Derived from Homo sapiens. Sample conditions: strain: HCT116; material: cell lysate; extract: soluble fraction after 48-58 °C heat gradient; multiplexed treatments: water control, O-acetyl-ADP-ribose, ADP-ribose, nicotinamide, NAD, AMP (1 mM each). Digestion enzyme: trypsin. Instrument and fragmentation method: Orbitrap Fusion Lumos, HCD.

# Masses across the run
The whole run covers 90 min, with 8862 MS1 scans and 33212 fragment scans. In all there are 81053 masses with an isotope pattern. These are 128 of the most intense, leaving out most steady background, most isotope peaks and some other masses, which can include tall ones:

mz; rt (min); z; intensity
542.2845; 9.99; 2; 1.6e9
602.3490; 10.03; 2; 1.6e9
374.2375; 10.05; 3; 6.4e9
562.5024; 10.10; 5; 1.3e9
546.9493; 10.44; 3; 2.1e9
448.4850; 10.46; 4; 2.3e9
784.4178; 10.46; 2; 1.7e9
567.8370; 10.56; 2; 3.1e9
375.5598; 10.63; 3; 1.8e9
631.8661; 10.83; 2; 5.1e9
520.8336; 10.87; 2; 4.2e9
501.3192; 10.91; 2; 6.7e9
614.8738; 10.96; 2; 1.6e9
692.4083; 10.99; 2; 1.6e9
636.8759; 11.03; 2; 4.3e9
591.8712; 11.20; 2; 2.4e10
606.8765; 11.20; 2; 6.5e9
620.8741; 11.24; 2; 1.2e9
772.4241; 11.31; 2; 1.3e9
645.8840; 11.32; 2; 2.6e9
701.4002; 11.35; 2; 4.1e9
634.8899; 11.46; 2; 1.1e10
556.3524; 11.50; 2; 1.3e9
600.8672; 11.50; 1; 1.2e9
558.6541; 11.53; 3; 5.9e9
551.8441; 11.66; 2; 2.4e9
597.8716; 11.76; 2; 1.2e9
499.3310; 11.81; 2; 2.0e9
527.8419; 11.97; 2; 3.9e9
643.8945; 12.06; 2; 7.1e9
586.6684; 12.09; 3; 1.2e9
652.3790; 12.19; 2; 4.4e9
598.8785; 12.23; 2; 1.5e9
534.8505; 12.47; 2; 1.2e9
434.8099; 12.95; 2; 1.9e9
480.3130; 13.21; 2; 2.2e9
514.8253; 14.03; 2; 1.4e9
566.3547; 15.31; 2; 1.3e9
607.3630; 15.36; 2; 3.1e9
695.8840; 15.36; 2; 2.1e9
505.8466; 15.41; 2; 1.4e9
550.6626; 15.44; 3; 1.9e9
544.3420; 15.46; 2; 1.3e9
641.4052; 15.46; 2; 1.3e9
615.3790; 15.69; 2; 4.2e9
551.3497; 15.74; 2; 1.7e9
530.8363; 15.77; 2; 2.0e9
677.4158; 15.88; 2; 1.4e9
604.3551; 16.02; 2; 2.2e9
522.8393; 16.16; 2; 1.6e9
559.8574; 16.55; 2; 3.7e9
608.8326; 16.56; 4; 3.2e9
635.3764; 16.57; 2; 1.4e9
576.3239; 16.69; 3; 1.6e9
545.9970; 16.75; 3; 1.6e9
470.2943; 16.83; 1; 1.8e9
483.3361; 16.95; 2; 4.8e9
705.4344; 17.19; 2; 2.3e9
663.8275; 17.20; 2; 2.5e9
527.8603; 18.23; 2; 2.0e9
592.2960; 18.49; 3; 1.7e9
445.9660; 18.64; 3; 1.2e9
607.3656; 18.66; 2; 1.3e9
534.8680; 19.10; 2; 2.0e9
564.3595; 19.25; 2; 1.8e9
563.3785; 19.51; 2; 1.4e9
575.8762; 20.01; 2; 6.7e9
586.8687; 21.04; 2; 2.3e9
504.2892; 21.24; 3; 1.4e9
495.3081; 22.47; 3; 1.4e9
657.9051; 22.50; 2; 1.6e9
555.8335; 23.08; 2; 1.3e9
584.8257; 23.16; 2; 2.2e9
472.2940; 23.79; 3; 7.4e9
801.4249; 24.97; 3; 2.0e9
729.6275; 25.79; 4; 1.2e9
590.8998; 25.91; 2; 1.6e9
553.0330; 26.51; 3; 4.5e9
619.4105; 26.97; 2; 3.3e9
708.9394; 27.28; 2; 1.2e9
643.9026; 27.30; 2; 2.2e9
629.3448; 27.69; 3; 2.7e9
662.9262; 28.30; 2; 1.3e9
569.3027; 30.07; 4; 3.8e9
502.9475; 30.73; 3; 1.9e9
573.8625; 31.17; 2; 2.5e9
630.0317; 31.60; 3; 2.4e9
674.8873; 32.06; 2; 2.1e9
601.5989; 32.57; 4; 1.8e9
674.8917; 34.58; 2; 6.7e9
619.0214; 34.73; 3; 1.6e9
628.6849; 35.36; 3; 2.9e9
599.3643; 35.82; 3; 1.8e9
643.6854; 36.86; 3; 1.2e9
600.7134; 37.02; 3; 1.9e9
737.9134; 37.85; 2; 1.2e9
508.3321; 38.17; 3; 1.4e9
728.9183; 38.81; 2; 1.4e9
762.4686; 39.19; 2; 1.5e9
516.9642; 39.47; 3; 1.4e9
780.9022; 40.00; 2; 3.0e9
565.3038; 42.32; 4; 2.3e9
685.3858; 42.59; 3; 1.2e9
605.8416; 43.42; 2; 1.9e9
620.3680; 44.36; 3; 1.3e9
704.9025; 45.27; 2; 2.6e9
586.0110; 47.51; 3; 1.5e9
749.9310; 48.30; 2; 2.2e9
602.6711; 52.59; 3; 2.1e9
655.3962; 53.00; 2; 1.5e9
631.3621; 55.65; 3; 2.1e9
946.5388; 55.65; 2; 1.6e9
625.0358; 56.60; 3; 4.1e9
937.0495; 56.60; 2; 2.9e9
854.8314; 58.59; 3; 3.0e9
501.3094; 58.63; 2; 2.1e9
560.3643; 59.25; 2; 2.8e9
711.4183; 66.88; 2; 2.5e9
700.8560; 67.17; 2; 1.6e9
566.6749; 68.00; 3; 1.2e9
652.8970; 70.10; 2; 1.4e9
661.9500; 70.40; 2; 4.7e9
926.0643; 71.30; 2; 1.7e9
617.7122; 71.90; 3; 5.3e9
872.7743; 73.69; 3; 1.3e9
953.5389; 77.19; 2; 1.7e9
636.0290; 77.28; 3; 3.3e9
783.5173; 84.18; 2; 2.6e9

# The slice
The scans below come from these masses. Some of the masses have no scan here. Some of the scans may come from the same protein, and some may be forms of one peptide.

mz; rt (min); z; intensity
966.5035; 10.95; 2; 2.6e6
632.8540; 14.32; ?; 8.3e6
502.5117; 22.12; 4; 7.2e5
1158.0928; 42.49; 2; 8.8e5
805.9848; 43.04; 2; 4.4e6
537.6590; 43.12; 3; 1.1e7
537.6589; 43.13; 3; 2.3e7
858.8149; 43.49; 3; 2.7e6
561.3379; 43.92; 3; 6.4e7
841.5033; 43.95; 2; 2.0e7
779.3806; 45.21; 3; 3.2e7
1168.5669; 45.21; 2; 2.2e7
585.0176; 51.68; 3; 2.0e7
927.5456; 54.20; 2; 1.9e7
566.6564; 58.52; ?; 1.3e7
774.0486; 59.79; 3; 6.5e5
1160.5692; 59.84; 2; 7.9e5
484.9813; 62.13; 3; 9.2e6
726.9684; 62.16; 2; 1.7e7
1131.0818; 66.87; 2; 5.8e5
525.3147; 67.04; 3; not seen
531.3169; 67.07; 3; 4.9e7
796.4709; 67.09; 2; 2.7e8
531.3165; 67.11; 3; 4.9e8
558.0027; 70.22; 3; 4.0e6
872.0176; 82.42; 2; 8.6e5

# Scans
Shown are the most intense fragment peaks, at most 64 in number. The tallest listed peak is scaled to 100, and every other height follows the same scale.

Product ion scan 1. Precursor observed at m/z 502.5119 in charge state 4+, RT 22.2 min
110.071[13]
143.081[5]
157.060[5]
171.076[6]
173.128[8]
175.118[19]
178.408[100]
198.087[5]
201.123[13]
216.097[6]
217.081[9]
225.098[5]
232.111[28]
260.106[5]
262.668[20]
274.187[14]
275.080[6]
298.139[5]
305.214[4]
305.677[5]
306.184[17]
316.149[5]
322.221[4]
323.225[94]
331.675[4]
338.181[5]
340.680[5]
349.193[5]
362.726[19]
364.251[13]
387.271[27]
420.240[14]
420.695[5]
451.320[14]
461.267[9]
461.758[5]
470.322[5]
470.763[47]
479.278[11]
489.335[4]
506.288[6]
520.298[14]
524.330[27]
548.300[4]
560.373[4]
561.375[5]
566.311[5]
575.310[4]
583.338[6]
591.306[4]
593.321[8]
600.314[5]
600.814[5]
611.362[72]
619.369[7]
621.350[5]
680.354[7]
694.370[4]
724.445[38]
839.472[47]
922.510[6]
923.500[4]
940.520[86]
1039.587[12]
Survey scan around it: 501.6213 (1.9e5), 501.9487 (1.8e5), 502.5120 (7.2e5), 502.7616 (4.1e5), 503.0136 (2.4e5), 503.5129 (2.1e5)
Fragment annotation: y1 +R (175.118), y2 +V (274.187), y3 +L (387.271), y4 +H (524.330), y4 2+ (262.668), y5 +S (611.362), y5 2+ (306.184), y6 +I (724.445), y6 2+ (362.726), y7 +D (839.472), y7 2+ (420.240), y8 +T (940.520), y8 2+ (470.763), y9 +V (1039.587), y10 2+ +C(cam) (600.314), b5 (694.370), y8-H2O (922.510), y8-NH3 (923.500), y8-H2O 2+ (461.758), y10-H2O 2+ (591.306), int(VT-CO) (173.128), int(VT) (201.123), int(TD) (217.081), int(SH) (225.098), int(C(cam)V-CO) (232.111), int(C(cam)V) (260.106), int(NC(cam)) (275.080), int(VTD-H2O) (298.139), int(VTD) (316.149), int(ISH) (338.181), imm. H (110.071), intact tag (305.214), y10 2+ M+1 (600.814)
Proposed sequence: (tmtpro)-GASSSNC(cam)VTDISHLVR, probability 0.99

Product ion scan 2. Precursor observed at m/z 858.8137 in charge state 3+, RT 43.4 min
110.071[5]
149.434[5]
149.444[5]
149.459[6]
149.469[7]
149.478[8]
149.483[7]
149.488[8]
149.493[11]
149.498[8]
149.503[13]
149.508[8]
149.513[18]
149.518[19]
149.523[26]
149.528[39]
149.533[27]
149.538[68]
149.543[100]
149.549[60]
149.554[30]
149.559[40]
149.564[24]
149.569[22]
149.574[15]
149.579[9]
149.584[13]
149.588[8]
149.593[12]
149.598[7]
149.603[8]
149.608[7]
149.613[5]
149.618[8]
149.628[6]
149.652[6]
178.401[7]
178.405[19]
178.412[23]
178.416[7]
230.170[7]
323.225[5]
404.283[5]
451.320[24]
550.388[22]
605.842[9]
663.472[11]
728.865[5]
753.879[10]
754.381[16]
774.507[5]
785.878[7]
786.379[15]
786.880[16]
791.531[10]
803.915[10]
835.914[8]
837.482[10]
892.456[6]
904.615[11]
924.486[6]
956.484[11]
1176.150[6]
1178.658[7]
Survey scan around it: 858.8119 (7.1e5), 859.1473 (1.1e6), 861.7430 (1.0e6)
Fragment annotation: y1 +K(tmtpro) (451.320), y2 +V (550.388), y3 +I (663.472), y4 +Q (791.531), y5 +I (904.615), b1 +(tmtpro)-V (404.283), b11 2+ (785.878), y4-NH3 (774.507), imm. H (110.071), b11 2+ M+1 (786.379), b11 2+ M+2 (786.880)
Proposed sequence: (tmtpro)-VGLTHTM(ox)EHEDVIQIVK(tmtpro) via the M+1 peak, probability 0.90

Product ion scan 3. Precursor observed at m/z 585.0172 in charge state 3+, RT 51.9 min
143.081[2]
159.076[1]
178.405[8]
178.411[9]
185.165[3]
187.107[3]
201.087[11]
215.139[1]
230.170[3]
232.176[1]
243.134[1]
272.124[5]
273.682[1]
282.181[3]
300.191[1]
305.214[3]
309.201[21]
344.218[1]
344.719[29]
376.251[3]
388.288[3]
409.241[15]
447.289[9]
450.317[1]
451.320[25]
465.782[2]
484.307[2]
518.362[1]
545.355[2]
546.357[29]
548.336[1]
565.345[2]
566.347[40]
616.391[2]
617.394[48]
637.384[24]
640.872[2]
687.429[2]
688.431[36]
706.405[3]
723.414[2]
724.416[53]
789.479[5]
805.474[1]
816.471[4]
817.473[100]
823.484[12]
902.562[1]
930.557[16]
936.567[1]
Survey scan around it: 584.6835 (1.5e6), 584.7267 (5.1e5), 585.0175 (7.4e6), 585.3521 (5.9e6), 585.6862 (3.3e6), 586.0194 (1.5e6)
Fragment annotation: y1 +K(tmtpro) (451.320), y2 +D (566.347), y3 +A (637.384), y4 +S (724.416), y5 +V (823.484), y6 +L (936.567), b1 +(tmtpro)-A (376.251), b2 +A (447.289), b3 +V (546.357), b4 +A (617.394), b5 +A (688.431), b6 +E (817.473), b7 +L (930.557), y2-H2O (548.336), y4-H2O (706.405), y5-H2O (805.474), a3 (518.362), a6 (789.479), a7 (902.562), int(AA) (143.081), int(SA) (159.076), int(VS) (187.107), int(AE) (201.087), int(EL-CO) (215.139), int(EL) (243.134), int(AAE) (272.124), int(LVS-H2O) (282.181), int(LVS) (300.191), intact tag (305.214)
Proposed sequence: (tmtpro)-AAVAAELVSADK(tmtpro), probability 0.99

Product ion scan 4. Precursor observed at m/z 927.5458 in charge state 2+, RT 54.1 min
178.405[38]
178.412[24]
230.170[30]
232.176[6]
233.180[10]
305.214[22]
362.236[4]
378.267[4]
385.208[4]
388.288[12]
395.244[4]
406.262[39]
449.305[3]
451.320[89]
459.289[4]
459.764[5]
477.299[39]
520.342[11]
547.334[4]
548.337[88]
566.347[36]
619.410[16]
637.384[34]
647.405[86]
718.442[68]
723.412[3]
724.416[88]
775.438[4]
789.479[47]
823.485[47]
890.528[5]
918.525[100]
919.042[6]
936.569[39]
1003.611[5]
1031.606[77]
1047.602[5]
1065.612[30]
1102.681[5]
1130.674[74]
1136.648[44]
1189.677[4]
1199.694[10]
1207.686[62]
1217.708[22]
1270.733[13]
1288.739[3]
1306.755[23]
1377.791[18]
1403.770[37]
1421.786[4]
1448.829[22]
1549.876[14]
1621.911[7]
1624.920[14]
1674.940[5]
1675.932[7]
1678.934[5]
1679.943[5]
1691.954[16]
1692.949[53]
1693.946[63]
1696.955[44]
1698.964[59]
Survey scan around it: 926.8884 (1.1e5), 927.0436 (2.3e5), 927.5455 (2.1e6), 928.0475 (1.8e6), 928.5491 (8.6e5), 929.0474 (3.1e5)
Relative to scan 3, this peptide measures about 101.05 Da heavier. The peaks in common include scan 3's y1, y2, y3, y4, y5 and y6. Shifted by that mass: scan 3's b1 to 477.299 (b2 here), b2 to 548.337 (b3 here), b3 to 647.405 (b4 here), b4 to 718.442 (b5 here), b5 to 789.479 (b6 here).
Fragment annotation: y1 +K(tmtpro) (451.320), y2 +D (566.347), y3 +A (637.384), y4 +S (724.416), y5 +V (823.485), y6 +L (936.569), y7 +E (1065.612), y8 +A (1136.648), y9 +A (1207.686), y10 +V (1306.755), y11 +A (1377.791), y12 +A (1448.829), b1 +(tmtpro)-T (406.262), b2 +A (477.299), b3 +A (548.337), b4 +V (647.405), b5 +A (718.442), b6 +A (789.479), b7 +E (918.525), b8 +L (1031.606), b9 +V (1130.674), b10 +S (1217.708), b11 +A (1288.739), b12 +D (1403.770), y7-H2O (1047.602), y9-H2O (1189.677), b2-H2O (459.289), b10-H2O (1199.694), b11-H2O (1270.733), a1 (378.267), a2 (449.305), a3 (520.342), a4 (619.410), a7 (890.528), a8 (1003.611), a9 (1102.681), int(AAEL) (385.208), intact tag (305.214)
Proposed sequence: (tmtpro)-TAAVAAELVSADK(tmtpro), probability 0.99

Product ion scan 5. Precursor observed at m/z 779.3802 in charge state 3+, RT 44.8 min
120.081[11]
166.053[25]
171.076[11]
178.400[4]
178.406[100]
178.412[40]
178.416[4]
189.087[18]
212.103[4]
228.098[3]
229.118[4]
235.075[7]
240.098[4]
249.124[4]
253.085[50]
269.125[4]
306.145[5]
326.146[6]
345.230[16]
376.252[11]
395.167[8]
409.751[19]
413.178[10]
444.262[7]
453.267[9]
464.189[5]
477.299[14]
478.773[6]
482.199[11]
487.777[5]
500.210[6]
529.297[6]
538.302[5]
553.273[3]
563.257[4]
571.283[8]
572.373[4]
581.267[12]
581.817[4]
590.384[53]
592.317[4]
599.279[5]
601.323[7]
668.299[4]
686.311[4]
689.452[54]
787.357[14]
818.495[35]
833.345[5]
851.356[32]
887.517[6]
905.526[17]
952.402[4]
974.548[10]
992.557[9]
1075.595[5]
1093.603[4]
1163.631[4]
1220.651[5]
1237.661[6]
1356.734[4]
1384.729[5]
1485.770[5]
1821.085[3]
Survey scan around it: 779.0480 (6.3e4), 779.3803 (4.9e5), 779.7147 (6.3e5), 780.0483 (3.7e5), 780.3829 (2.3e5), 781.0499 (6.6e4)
Fragment annotation: y1 +M(ox) (166.053), y2 +S (253.085), y10 (851.356), y11 +T (952.402), b1 +(tmtpro)-A (376.252), b2 +T (477.299), b3 +L (590.384), b4 +V (689.452), b5 +E (818.495), b6 +S (905.526), b7 +S (992.557), b8 +T (1093.603), b10 +SG (1237.661), b11 +F (1384.729), b12 +T (1485.770), y2-CH4SO (189.087), y2-H2O (235.075), y10-CH4SO (787.357), y10-H2O (833.345), b3-H2O (572.373), b6-H2O (887.517), b7-H2O (974.548), b8-H2O (1075.595), a11 (1356.734), int(PGG) (212.103), int(VE) (229.118), int(FT) (249.124), int(PGGG) (269.125), int(GFT) (306.145), int(PGGGG) (326.146), int(PGGGGS) (413.178), imm. F (120.081)
Proposed sequence: (tmtpro)-ATLVESSTSGFTPGGGGSSVSM(ox), probability 0.99

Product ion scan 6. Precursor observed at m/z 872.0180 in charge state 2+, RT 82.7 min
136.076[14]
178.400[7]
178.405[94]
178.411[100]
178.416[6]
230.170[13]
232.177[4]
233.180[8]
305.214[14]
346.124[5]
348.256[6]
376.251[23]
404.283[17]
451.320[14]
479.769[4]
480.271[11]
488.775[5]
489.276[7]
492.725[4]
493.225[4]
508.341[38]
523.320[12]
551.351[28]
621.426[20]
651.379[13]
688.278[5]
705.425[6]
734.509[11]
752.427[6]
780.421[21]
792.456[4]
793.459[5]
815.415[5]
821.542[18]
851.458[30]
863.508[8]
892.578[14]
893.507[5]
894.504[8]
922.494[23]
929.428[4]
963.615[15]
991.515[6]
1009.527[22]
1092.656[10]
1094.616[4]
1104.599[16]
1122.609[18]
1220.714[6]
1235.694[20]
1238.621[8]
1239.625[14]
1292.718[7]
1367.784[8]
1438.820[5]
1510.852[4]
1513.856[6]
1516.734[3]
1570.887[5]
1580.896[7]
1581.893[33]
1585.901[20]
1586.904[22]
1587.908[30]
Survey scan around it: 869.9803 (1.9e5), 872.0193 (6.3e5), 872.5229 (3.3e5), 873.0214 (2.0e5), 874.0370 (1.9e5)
Fragment annotation: y1 +K(tmtpro) (451.320), y2 +G (508.341), y3 +L (621.426), y4 +L (734.509), y5 +S (821.542), y6 +A (892.578), y7 +A (963.615), y8 +E (1092.656), y9 +Q (1220.714), y10 +F (1367.784), b1 +(tmtpro)-A (376.251), b2 +F (523.320), b3 +Q (651.379), b4 +E (780.421), b5 +A (851.458), b6 +A (922.494), b7 +S (1009.527), b8 +L (1122.609), b9 +L (1235.694), b10 +G (1292.718), b7-H2O (991.515), b8-H2O (1104.599), a1 (348.256), a4 (752.427), a6 (894.504), a8 (1094.616), precursor-NH3 2+ (863.508), intact tag (305.214)
Proposed sequence: (tmtpro)-AFQEAASLLGK(tmtpro), probability 0.99

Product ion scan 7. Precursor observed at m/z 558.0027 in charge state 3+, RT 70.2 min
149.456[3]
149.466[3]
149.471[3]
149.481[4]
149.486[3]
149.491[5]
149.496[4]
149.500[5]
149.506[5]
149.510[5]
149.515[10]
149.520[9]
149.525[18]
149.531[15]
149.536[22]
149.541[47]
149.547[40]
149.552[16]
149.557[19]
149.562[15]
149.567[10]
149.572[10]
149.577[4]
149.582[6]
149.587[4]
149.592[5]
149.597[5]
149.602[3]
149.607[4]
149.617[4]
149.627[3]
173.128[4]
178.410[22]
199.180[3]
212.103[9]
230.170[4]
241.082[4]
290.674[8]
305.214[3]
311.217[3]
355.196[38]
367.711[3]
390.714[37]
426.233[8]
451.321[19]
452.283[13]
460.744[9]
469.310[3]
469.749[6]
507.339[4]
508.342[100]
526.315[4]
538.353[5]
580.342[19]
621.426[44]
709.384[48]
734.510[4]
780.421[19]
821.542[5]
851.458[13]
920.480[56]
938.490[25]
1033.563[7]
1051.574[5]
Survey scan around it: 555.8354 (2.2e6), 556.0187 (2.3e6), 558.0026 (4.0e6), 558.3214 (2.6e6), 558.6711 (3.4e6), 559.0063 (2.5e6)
Compared with scan 6, this peptide measures about 71.04 Da lighter. Shared peaks include that scan's y1, y2, y3, y4 and y5. Shifted by that mass: scan 6's b2 to 452.283 (b1 here), b3 to 580.342 (b2 here), b4 to 709.384 (b3 here), b5 to 780.421 (b4 here), b6 to 851.458 (b5 here).
Fragment annotation: y1 +K(tmtpro) (451.321), y2 +G (508.342), y3 +L (621.426), y3 2+ (311.217), y4 +L (734.510), y5 +S (821.542), b1 +(tmtpro)-F (452.283), b2 +Q (580.342), b3 +E (709.384), b4 +A (780.421), b5 +A (851.458), b6 +S (938.490), b7 +L (1051.574), b6-H2O (920.480), b7-H2O (1033.563), intact tag (305.214)
Proposed sequence: (tmtpro)-FQEAASLLGK(tmtpro), probability 0.99

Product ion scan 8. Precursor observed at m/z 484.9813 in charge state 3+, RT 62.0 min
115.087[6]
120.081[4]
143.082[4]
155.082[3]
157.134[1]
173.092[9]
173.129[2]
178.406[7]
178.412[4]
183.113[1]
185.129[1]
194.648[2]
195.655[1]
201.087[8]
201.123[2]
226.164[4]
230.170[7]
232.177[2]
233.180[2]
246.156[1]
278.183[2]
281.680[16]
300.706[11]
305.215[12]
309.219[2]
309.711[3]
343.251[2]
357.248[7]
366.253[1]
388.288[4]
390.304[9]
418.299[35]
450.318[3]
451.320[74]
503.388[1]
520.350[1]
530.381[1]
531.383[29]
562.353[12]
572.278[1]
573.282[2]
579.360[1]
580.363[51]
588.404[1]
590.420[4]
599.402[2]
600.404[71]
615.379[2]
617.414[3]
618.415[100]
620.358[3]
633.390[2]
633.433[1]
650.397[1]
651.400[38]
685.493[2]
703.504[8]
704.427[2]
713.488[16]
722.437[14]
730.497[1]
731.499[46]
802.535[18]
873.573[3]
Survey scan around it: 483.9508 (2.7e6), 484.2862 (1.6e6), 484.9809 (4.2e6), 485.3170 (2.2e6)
Fragment annotation: y1 +K(tmtpro) (451.320), y1 2+ (226.164), y2 +E (580.363), y3 +A (651.400), y4 +A (722.437), b1 +(tmtpro)-I (418.299), b2 +L (531.383), b3 +S (618.415), b4 +L (731.499), b5 +A (802.535), b6 +A (873.573), y2-H2O (562.353), y2-H2O 2+ (281.680), y3-H2O (633.390), y4-H2O (704.427), b3-H2O (600.404), b4-H2O (713.488), a1 (390.304), a2 (503.388), a3 (590.420), a4 (703.504), int(AA-CO) (115.087), int(AA) (143.082), int(LA-CO) (157.134), int(AE-CO) (173.092), int(LS-CO) (173.129), int(LS-H2O) (183.113), int(LA) (185.129), int(AE) (201.087), int(LS) (201.123), intact tag (305.215)
Proposed sequence: (tmtpro)-ILSLAAEK(tmtpro), probability 0.99

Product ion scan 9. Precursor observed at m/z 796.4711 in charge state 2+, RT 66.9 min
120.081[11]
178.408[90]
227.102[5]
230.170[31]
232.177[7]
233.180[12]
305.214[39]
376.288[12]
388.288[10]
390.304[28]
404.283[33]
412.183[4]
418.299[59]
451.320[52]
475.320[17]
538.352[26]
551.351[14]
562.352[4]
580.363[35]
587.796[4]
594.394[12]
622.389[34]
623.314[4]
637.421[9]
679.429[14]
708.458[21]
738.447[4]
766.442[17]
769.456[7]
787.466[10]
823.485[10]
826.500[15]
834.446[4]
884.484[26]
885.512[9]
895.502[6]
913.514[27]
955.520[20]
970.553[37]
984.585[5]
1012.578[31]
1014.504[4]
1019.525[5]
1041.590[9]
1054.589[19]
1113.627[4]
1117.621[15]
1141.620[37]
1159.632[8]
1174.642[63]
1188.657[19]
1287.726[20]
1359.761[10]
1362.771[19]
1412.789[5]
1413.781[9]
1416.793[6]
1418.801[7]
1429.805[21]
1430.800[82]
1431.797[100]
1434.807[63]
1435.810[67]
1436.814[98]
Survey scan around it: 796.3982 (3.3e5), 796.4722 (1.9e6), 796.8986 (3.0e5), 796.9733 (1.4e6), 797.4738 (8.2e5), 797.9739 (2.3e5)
Fragment annotation: y1 +K(tmtpro) (451.320), y2 +E (580.363), y3 +V (679.429), y4 +F (826.500), y6 +GS (970.553), y7 +F (1117.621), y8 +G (1174.642), b1 +(tmtpro)-I (418.299), b2 +G (475.320), b3 +F (622.389), b5 +GS (766.442), b6 +F (913.514), b7 +V (1012.578), b8 +E (1141.620), y2-H2O (562.352), b6-H2O (895.502), a1 (390.304), a3 (594.394), a5 (738.447), a6 (885.512), a7 (984.585), a8 (1113.627), precursor-H2O 2+ (787.466), imm. F (120.081), intact tag (305.214)
Proposed sequence: (tmtpro)-IGFGSFVEK(tmtpro), probability 0.90 or (tmtpro)-LGFGSFVEK(tmtpro), probability 0.05

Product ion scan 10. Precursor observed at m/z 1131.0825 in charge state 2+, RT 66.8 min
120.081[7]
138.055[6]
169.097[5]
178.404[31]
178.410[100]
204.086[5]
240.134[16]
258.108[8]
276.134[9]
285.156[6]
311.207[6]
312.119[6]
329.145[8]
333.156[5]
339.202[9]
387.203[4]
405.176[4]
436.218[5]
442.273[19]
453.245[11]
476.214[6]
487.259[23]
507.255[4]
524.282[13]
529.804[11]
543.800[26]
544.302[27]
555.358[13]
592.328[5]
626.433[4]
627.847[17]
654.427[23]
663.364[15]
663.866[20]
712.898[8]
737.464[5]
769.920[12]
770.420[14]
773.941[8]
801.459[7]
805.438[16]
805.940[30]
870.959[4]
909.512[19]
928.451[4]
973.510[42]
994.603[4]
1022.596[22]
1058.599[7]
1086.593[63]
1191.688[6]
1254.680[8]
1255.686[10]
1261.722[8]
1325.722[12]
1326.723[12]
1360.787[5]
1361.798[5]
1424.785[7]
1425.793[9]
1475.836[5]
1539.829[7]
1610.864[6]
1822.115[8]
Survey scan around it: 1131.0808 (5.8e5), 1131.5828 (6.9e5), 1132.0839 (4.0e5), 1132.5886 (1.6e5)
Fragment annotation: b1 +(tmtpro)-H (442.273), b2 +L (555.358), b3 +V (654.427), b4 +M(ox) (801.459), b6 +GD (973.510), b7 +I (1086.593), b9 +PA (1254.680), b9 2+ (627.847), b10 +A (1325.722), b10 2+ (663.364), b11 +V (1424.785), b11 2+ (712.898), b12 2+ +N (769.920), b13 2+ +A (805.438), b4-CH4SO (737.464), b6-CH4SO (909.512), b7-CH4SO (1022.596), b10-CH4SO (1261.722), b11-CH4SO (1360.787), a3 (626.433), a7 (1058.599), int(PAA) (240.134), int(AVN) (285.156), int(QEA) (329.145), int(NAF) (333.156), int(PAAV) (339.202), int(FQE) (405.176), int(PAAVN) (453.245), int(AFQE) (476.214), int(PAAVNA) (524.282), imm. F (120.081), b10 2+ M+1 (663.866), b12 2+ M+1 (770.420), b13 2+ M+1 (805.940), b9 M+1 (1255.686), b10 M+1 (1326.723), b11-CH4SO M+1 (1361.798), b11 M+1 (1425.793)
Proposed sequence: (tmtpro)-HLVM(ox)GDIPAAVNAFQEAAS, probability 0.99

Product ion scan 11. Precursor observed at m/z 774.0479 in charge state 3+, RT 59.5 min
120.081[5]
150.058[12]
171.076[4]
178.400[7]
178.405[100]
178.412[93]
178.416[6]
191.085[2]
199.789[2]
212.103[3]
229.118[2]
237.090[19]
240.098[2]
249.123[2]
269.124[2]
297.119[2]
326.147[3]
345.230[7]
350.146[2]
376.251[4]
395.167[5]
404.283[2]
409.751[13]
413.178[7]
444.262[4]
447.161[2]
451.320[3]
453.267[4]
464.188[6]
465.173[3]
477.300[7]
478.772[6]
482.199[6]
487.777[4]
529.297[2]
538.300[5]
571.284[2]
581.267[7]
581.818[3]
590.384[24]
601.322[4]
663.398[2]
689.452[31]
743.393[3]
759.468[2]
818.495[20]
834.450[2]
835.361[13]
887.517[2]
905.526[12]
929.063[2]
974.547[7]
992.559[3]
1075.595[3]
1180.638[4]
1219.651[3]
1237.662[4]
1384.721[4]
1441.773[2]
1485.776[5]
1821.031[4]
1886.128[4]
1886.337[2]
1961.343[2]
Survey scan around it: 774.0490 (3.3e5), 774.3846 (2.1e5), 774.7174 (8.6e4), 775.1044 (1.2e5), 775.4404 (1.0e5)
Against scan 5, the neutral mass is about 16.00 Da lighter. Recurring here: that scan's b3, b4, b5, b6, b7, b10, b11 and b12. Shifted by that mass: scan 5's y1 to 150.058, y2 to 237.090, y10 to 835.361.
Fragment annotation: y1 +M (150.058), y2 +S (237.090), y10 (835.361), b1 +(tmtpro)-A (376.251), b2 +T (477.300), b3 +L (590.384), b4 +V (689.452), b5 +E (818.495), b6 +S (905.526), b7 +S (992.559), b9 +TS (1180.638), b10 +G (1237.662), b11 +F (1384.721), b12 +T (1485.776), b6-H2O (887.517), b7-H2O (974.547), b8-H2O (1075.595), b10-H2O (1219.651), int(PGG) (212.103), int(PGGG) (269.124), int(PGGGG) (326.147), int(PGGGGS) (413.178), imm. F (120.081)
Proposed sequence: (tmtpro)-ATLVESSTSGFTPGGGGSSVSM, probability 0.99

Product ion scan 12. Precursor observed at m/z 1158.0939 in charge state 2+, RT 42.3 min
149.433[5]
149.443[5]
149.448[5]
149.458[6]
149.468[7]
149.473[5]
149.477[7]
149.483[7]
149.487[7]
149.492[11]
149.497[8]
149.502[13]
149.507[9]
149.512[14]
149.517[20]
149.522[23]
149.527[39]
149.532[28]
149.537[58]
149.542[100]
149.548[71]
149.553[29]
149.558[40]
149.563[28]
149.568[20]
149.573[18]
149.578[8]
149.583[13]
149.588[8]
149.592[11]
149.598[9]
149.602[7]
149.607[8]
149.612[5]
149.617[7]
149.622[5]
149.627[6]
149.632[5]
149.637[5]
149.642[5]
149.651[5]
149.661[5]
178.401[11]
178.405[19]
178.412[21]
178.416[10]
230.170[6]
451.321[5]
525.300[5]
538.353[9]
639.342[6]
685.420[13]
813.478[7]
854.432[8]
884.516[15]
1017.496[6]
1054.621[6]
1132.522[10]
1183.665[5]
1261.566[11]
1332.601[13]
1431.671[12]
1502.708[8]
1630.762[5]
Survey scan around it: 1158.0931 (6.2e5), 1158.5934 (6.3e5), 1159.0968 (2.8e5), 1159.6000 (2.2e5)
Fragment annotation: y1 +K(tmtpro) (451.321), y2 +S (538.353), y3 +F (685.420), y4 +Q (813.478), y5 +A (884.516), y7 +AV (1054.621), y8 +E (1183.665), b2 +(tmtpro)-GY (525.300), b3 +N (639.342), b5 +SQ (854.432), b6 +Y (1017.496), b7 +D (1132.522), b8 +E (1261.566), b9 +A (1332.601), b10 +V (1431.671), b11 +A (1502.708), b12 +Q (1630.762)
Proposed sequence: (tmtpro)-GYNSQYDEAVAQFSK(tmtpro), probability 0.99

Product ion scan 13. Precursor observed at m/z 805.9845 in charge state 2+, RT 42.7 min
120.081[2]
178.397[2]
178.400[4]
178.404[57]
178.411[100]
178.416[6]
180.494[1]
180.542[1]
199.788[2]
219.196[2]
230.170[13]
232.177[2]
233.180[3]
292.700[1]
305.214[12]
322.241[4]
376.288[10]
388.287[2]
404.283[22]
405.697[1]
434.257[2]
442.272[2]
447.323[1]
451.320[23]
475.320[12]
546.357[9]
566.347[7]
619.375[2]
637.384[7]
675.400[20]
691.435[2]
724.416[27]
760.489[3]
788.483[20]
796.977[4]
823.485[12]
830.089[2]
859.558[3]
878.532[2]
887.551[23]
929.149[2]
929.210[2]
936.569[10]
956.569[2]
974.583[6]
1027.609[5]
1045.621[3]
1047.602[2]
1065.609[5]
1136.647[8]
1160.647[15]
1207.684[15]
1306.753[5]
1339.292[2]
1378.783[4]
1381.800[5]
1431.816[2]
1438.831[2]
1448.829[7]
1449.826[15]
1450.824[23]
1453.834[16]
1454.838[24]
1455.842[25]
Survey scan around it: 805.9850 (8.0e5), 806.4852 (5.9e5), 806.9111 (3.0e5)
Compared with scan 3, the neutral mass is about 142.08 Da lighter. Recurring here: scan 3's y1, y2, y3, y4, y5 and y6. Shifted by that mass: scan 3's b3 to 404.283 (b1 here), b4 to 475.320 (b2 here), b5 to 546.357 (b3 here), b6 to 675.400 (b4 here), b7 to 788.483 (b5 here).
Fragment annotation: y1 +K(tmtpro) (451.320), y2 +D (566.347), y3 +A (637.384), y4 +S (724.416), y5 +V (823.485), y6 +L (936.569), y7 +E (1065.609), y8 +A (1136.647), y9 +A (1207.684), b1 +(tmtpro)-V (404.283), b2 +A (475.320), b3 +A (546.357), b4 +E (675.400), b5 +L (788.483), b6 +V (887.551), b7 +S (974.583), b8 +A (1045.621), b9 +D (1160.647), y3-H2O (619.375), y7-H2O (1047.602), b7-H2O (956.569), b8-H2O (1027.609), a1 (376.288), a2 (447.323), a5 (760.489), a6 (859.558), precursor-H2O 2+ (796.977), intact tag (305.214)
Proposed sequence: (tmtpro)-VAAELVSADK(tmtpro), probability 0.99

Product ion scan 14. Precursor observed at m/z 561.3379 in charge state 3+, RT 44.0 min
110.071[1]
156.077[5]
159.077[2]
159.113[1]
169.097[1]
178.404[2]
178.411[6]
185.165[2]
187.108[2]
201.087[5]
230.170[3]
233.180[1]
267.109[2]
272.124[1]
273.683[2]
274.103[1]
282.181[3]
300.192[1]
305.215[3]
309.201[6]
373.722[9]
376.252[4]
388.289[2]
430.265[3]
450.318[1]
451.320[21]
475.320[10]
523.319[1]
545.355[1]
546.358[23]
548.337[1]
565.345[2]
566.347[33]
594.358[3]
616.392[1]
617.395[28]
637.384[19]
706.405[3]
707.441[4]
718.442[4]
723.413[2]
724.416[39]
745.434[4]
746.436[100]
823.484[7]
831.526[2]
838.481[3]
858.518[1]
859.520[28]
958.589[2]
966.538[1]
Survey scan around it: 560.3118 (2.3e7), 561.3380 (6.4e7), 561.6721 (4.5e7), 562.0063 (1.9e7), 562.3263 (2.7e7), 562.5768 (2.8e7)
Relative to scan 13, the neutral mass is about 71.04 Da heavier. Shared peaks include scan 13's y1, y2, y3, y4 and y5. Moved by the same mass: that scan's b1 to 475.320 (b2 here), b2 to 546.358 (b3 here), b3 to 617.395 (b4 here), b4 to 746.436 (b5 here), b5 to 859.520 (b6 here).
Fragment annotation: y1 +K(tmtpro) (451.320), y2 +D (566.347), y3 +A (637.384), y4 +S (724.416), y5 +V (823.484), b1 +(tmtpro)-A (376.252), b2 +V (475.320), b3 +A (546.358), b4 +A (617.395), b5 +E (746.436), b6 +L (859.520), b7 +V (958.589), y2-H2O (548.337), y4-H2O (706.405), a5 (718.442), a6 (831.526), int(SA) (159.077), int(VS-CO) (159.113), int(VS-H2O) (169.097), int(VS) (187.108), int(AE) (201.087), int(AAE) (272.124), int(SAD) (274.103), int(LVS-H2O) (282.181), int(LVS) (300.192), intact tag (305.215)
Proposed sequence: (tmtpro)-AVAAELVSADK(tmtpro), probability 0.99

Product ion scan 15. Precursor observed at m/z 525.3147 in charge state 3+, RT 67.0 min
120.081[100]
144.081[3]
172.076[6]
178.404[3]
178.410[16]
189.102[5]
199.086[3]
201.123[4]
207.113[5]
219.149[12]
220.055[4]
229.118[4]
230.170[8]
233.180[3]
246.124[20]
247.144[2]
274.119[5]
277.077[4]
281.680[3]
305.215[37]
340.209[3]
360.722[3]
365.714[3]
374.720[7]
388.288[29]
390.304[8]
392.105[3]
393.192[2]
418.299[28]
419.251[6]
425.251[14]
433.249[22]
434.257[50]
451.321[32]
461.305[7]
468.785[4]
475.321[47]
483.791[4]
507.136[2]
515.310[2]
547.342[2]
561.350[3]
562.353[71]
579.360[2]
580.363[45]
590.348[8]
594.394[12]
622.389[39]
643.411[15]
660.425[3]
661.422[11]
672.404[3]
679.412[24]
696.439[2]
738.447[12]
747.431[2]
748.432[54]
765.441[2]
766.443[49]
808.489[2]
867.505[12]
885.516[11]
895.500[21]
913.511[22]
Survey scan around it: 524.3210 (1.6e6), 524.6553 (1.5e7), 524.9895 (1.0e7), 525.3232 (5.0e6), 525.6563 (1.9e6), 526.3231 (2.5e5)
Compared with scan 9, this peptide measures about 18.01 Da lighter. Recurring here: scan 9's b1, b2, b3, b5, b6 and y1. Shifted by that mass: scan 9's y2 to 562.353, y3 to 661.422, y4 to 808.489.
Fragment annotation: y1 +K(tmtpro) (451.321), y2 +E(-h2o) (562.353), y2 2+ (281.680), y3 +V (661.422), y4 +F (808.489), b1 +(tmtpro)-I (418.299), b2 +G (475.321), b3 +F (622.389), b4 +G (679.412), b5 +S (766.443), b6 +F (913.511), y3-H2O (643.411), b5-H2O (748.432), b6-H2O (895.500), a1 (390.304), a3 (594.394), a5 (738.447), a6 (885.516), int(FV-CO) (219.149), int(FV) (247.144), imm. F (120.081), intact tag (305.215)
Proposed sequence: (tmtpro)-IGFGSFVE(-h2o)K(tmtpro), probability 0.85 or anything else, probability 0.15

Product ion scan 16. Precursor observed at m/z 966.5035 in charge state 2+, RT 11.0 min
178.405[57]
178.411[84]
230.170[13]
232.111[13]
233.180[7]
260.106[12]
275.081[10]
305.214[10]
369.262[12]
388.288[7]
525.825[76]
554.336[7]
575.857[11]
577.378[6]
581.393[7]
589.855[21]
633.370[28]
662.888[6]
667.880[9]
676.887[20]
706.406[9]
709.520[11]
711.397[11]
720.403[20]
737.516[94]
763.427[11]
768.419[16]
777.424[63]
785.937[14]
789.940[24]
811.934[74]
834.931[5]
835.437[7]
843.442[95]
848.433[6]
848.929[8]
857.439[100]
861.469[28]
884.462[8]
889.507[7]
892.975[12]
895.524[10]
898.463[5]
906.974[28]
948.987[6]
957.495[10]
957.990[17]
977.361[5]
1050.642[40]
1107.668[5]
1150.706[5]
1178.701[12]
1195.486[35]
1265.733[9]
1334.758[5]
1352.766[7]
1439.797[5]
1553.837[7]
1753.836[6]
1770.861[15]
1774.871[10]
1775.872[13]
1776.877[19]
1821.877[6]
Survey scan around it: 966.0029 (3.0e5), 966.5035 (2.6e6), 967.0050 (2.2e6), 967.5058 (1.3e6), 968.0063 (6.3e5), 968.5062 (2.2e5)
Fragment annotation: y12 (1195.486), b1 +(tmtpro)-K(tmtpro) (737.516), b4 +PTD (1050.642), b5 +G (1107.668), b6 +A (1178.701), b6 2+ (589.855), b7 +S (1265.733), b7 2+ (633.370), b8 +S (1352.766), b8 2+ (676.887), b9 +S (1439.797), b9 2+ (720.403), b10 +N (1553.837), b10 2+ (777.424), b11 2+ +C(cam) (857.439), b12 2+ +V (906.974), b8-H2O (1334.758), b8-H2O 2+ (667.880), b9-H2O 2+ (711.397), b10-H2O 2+ (768.419), b11-H2O 2+ (848.433), b11-NH3 2+ (848.929), b12-NH3 2+ (898.463), a1 (709.520), a6 (1150.706), precursor-H2O 2+ (957.495), precursor-NH3 2+ (957.990), int(C(cam)V-CO) (232.111), int(C(cam)V) (260.106), int(NC(cam)) (275.081), intact tag (305.214)
Proposed sequence: (tmtpro)-K(tmtpro)PTDGASSSNC(cam)VT, probability 0.99

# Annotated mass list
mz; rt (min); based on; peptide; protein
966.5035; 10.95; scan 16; (tmtpro)-K(tmtpro)PTDGASSSNC(cam)VT; NASP
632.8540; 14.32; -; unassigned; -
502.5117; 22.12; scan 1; (tmtpro)-GASSSNC(cam)VTDISHLVR; NASP
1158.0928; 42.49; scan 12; (tmtpro)-GYNSQYDEAVAQFSK(tmtpro); NASP
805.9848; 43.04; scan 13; (tmtpro)-VAAELVSADK(tmtpro); NASP
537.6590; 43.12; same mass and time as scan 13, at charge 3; (tmtpro)-VAAELVSADK(tmtpro); NASP
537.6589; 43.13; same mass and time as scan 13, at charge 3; (tmtpro)-VAAELVSADK(tmtpro); NASP
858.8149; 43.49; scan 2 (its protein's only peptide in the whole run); (tmtpro)-VGLTHTM(ox)EHEDVIQIVK(tmtpro) via the M+1 peak; DRG2 (rests on one peptide)
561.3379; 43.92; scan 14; (tmtpro)-AVAAELVSADK(tmtpro); NASP
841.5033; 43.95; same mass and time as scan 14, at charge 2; (tmtpro)-AVAAELVSADK(tmtpro); NASP
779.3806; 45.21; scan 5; (tmtpro)-ATLVESSTSGFTPGGGGSSVSM(ox); NASP
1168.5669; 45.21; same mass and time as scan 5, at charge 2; (tmtpro)-ATLVESSTSGFTPGGGGSSVSM(ox); NASP
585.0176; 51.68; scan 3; (tmtpro)-AAVAAELVSADK(tmtpro); NASP
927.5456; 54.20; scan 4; (tmtpro)-TAAVAAELVSADK(tmtpro); NASP
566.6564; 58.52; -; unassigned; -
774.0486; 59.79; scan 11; (tmtpro)-ATLVESSTSGFTPGGGGSSVSM; NASP
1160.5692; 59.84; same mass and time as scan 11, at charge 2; (tmtpro)-ATLVESSTSGFTPGGGGSSVSM; NASP
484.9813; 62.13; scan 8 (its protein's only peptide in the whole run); (tmtpro)-ILSLAAEK(tmtpro); FANCI (rests on one peptide)
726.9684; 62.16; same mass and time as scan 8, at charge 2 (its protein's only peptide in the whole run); (tmtpro)-ILSLAAEK(tmtpro); FANCI (rests on one peptide)
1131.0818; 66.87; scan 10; (tmtpro)-HLVM(ox)GDIPAAVNAFQEAAS; NASP
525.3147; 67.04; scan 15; (tmtpro)-IGFGSFVE(-h2o)K(tmtpro); ITGB1 (or a close relative)
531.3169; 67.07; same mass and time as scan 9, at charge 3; (tmtpro)-IGFGSFVEK(tmtpro); ITGB1 (or a close relative)
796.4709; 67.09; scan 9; (tmtpro)-IGFGSFVEK(tmtpro); ITGB1 (or a close relative)
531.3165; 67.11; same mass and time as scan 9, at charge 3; (tmtpro)-IGFGSFVEK(tmtpro); ITGB1 (or a close relative)
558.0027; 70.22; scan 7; (tmtpro)-FQEAASLLGK(tmtpro); NASP
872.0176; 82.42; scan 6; (tmtpro)-AFQEAASLLGK(tmtpro); NASP

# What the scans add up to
- Scans 1, 3, 4, 5, 6, 7, 10, 11, 12, 13, 14 and 16: 11 peptides of Nuclear autoantigenic sperm protein (NASP, P49321). These scans cover residues 8-20, 53-75, 595-609, 672-693 and 698-717 of its 788 residues.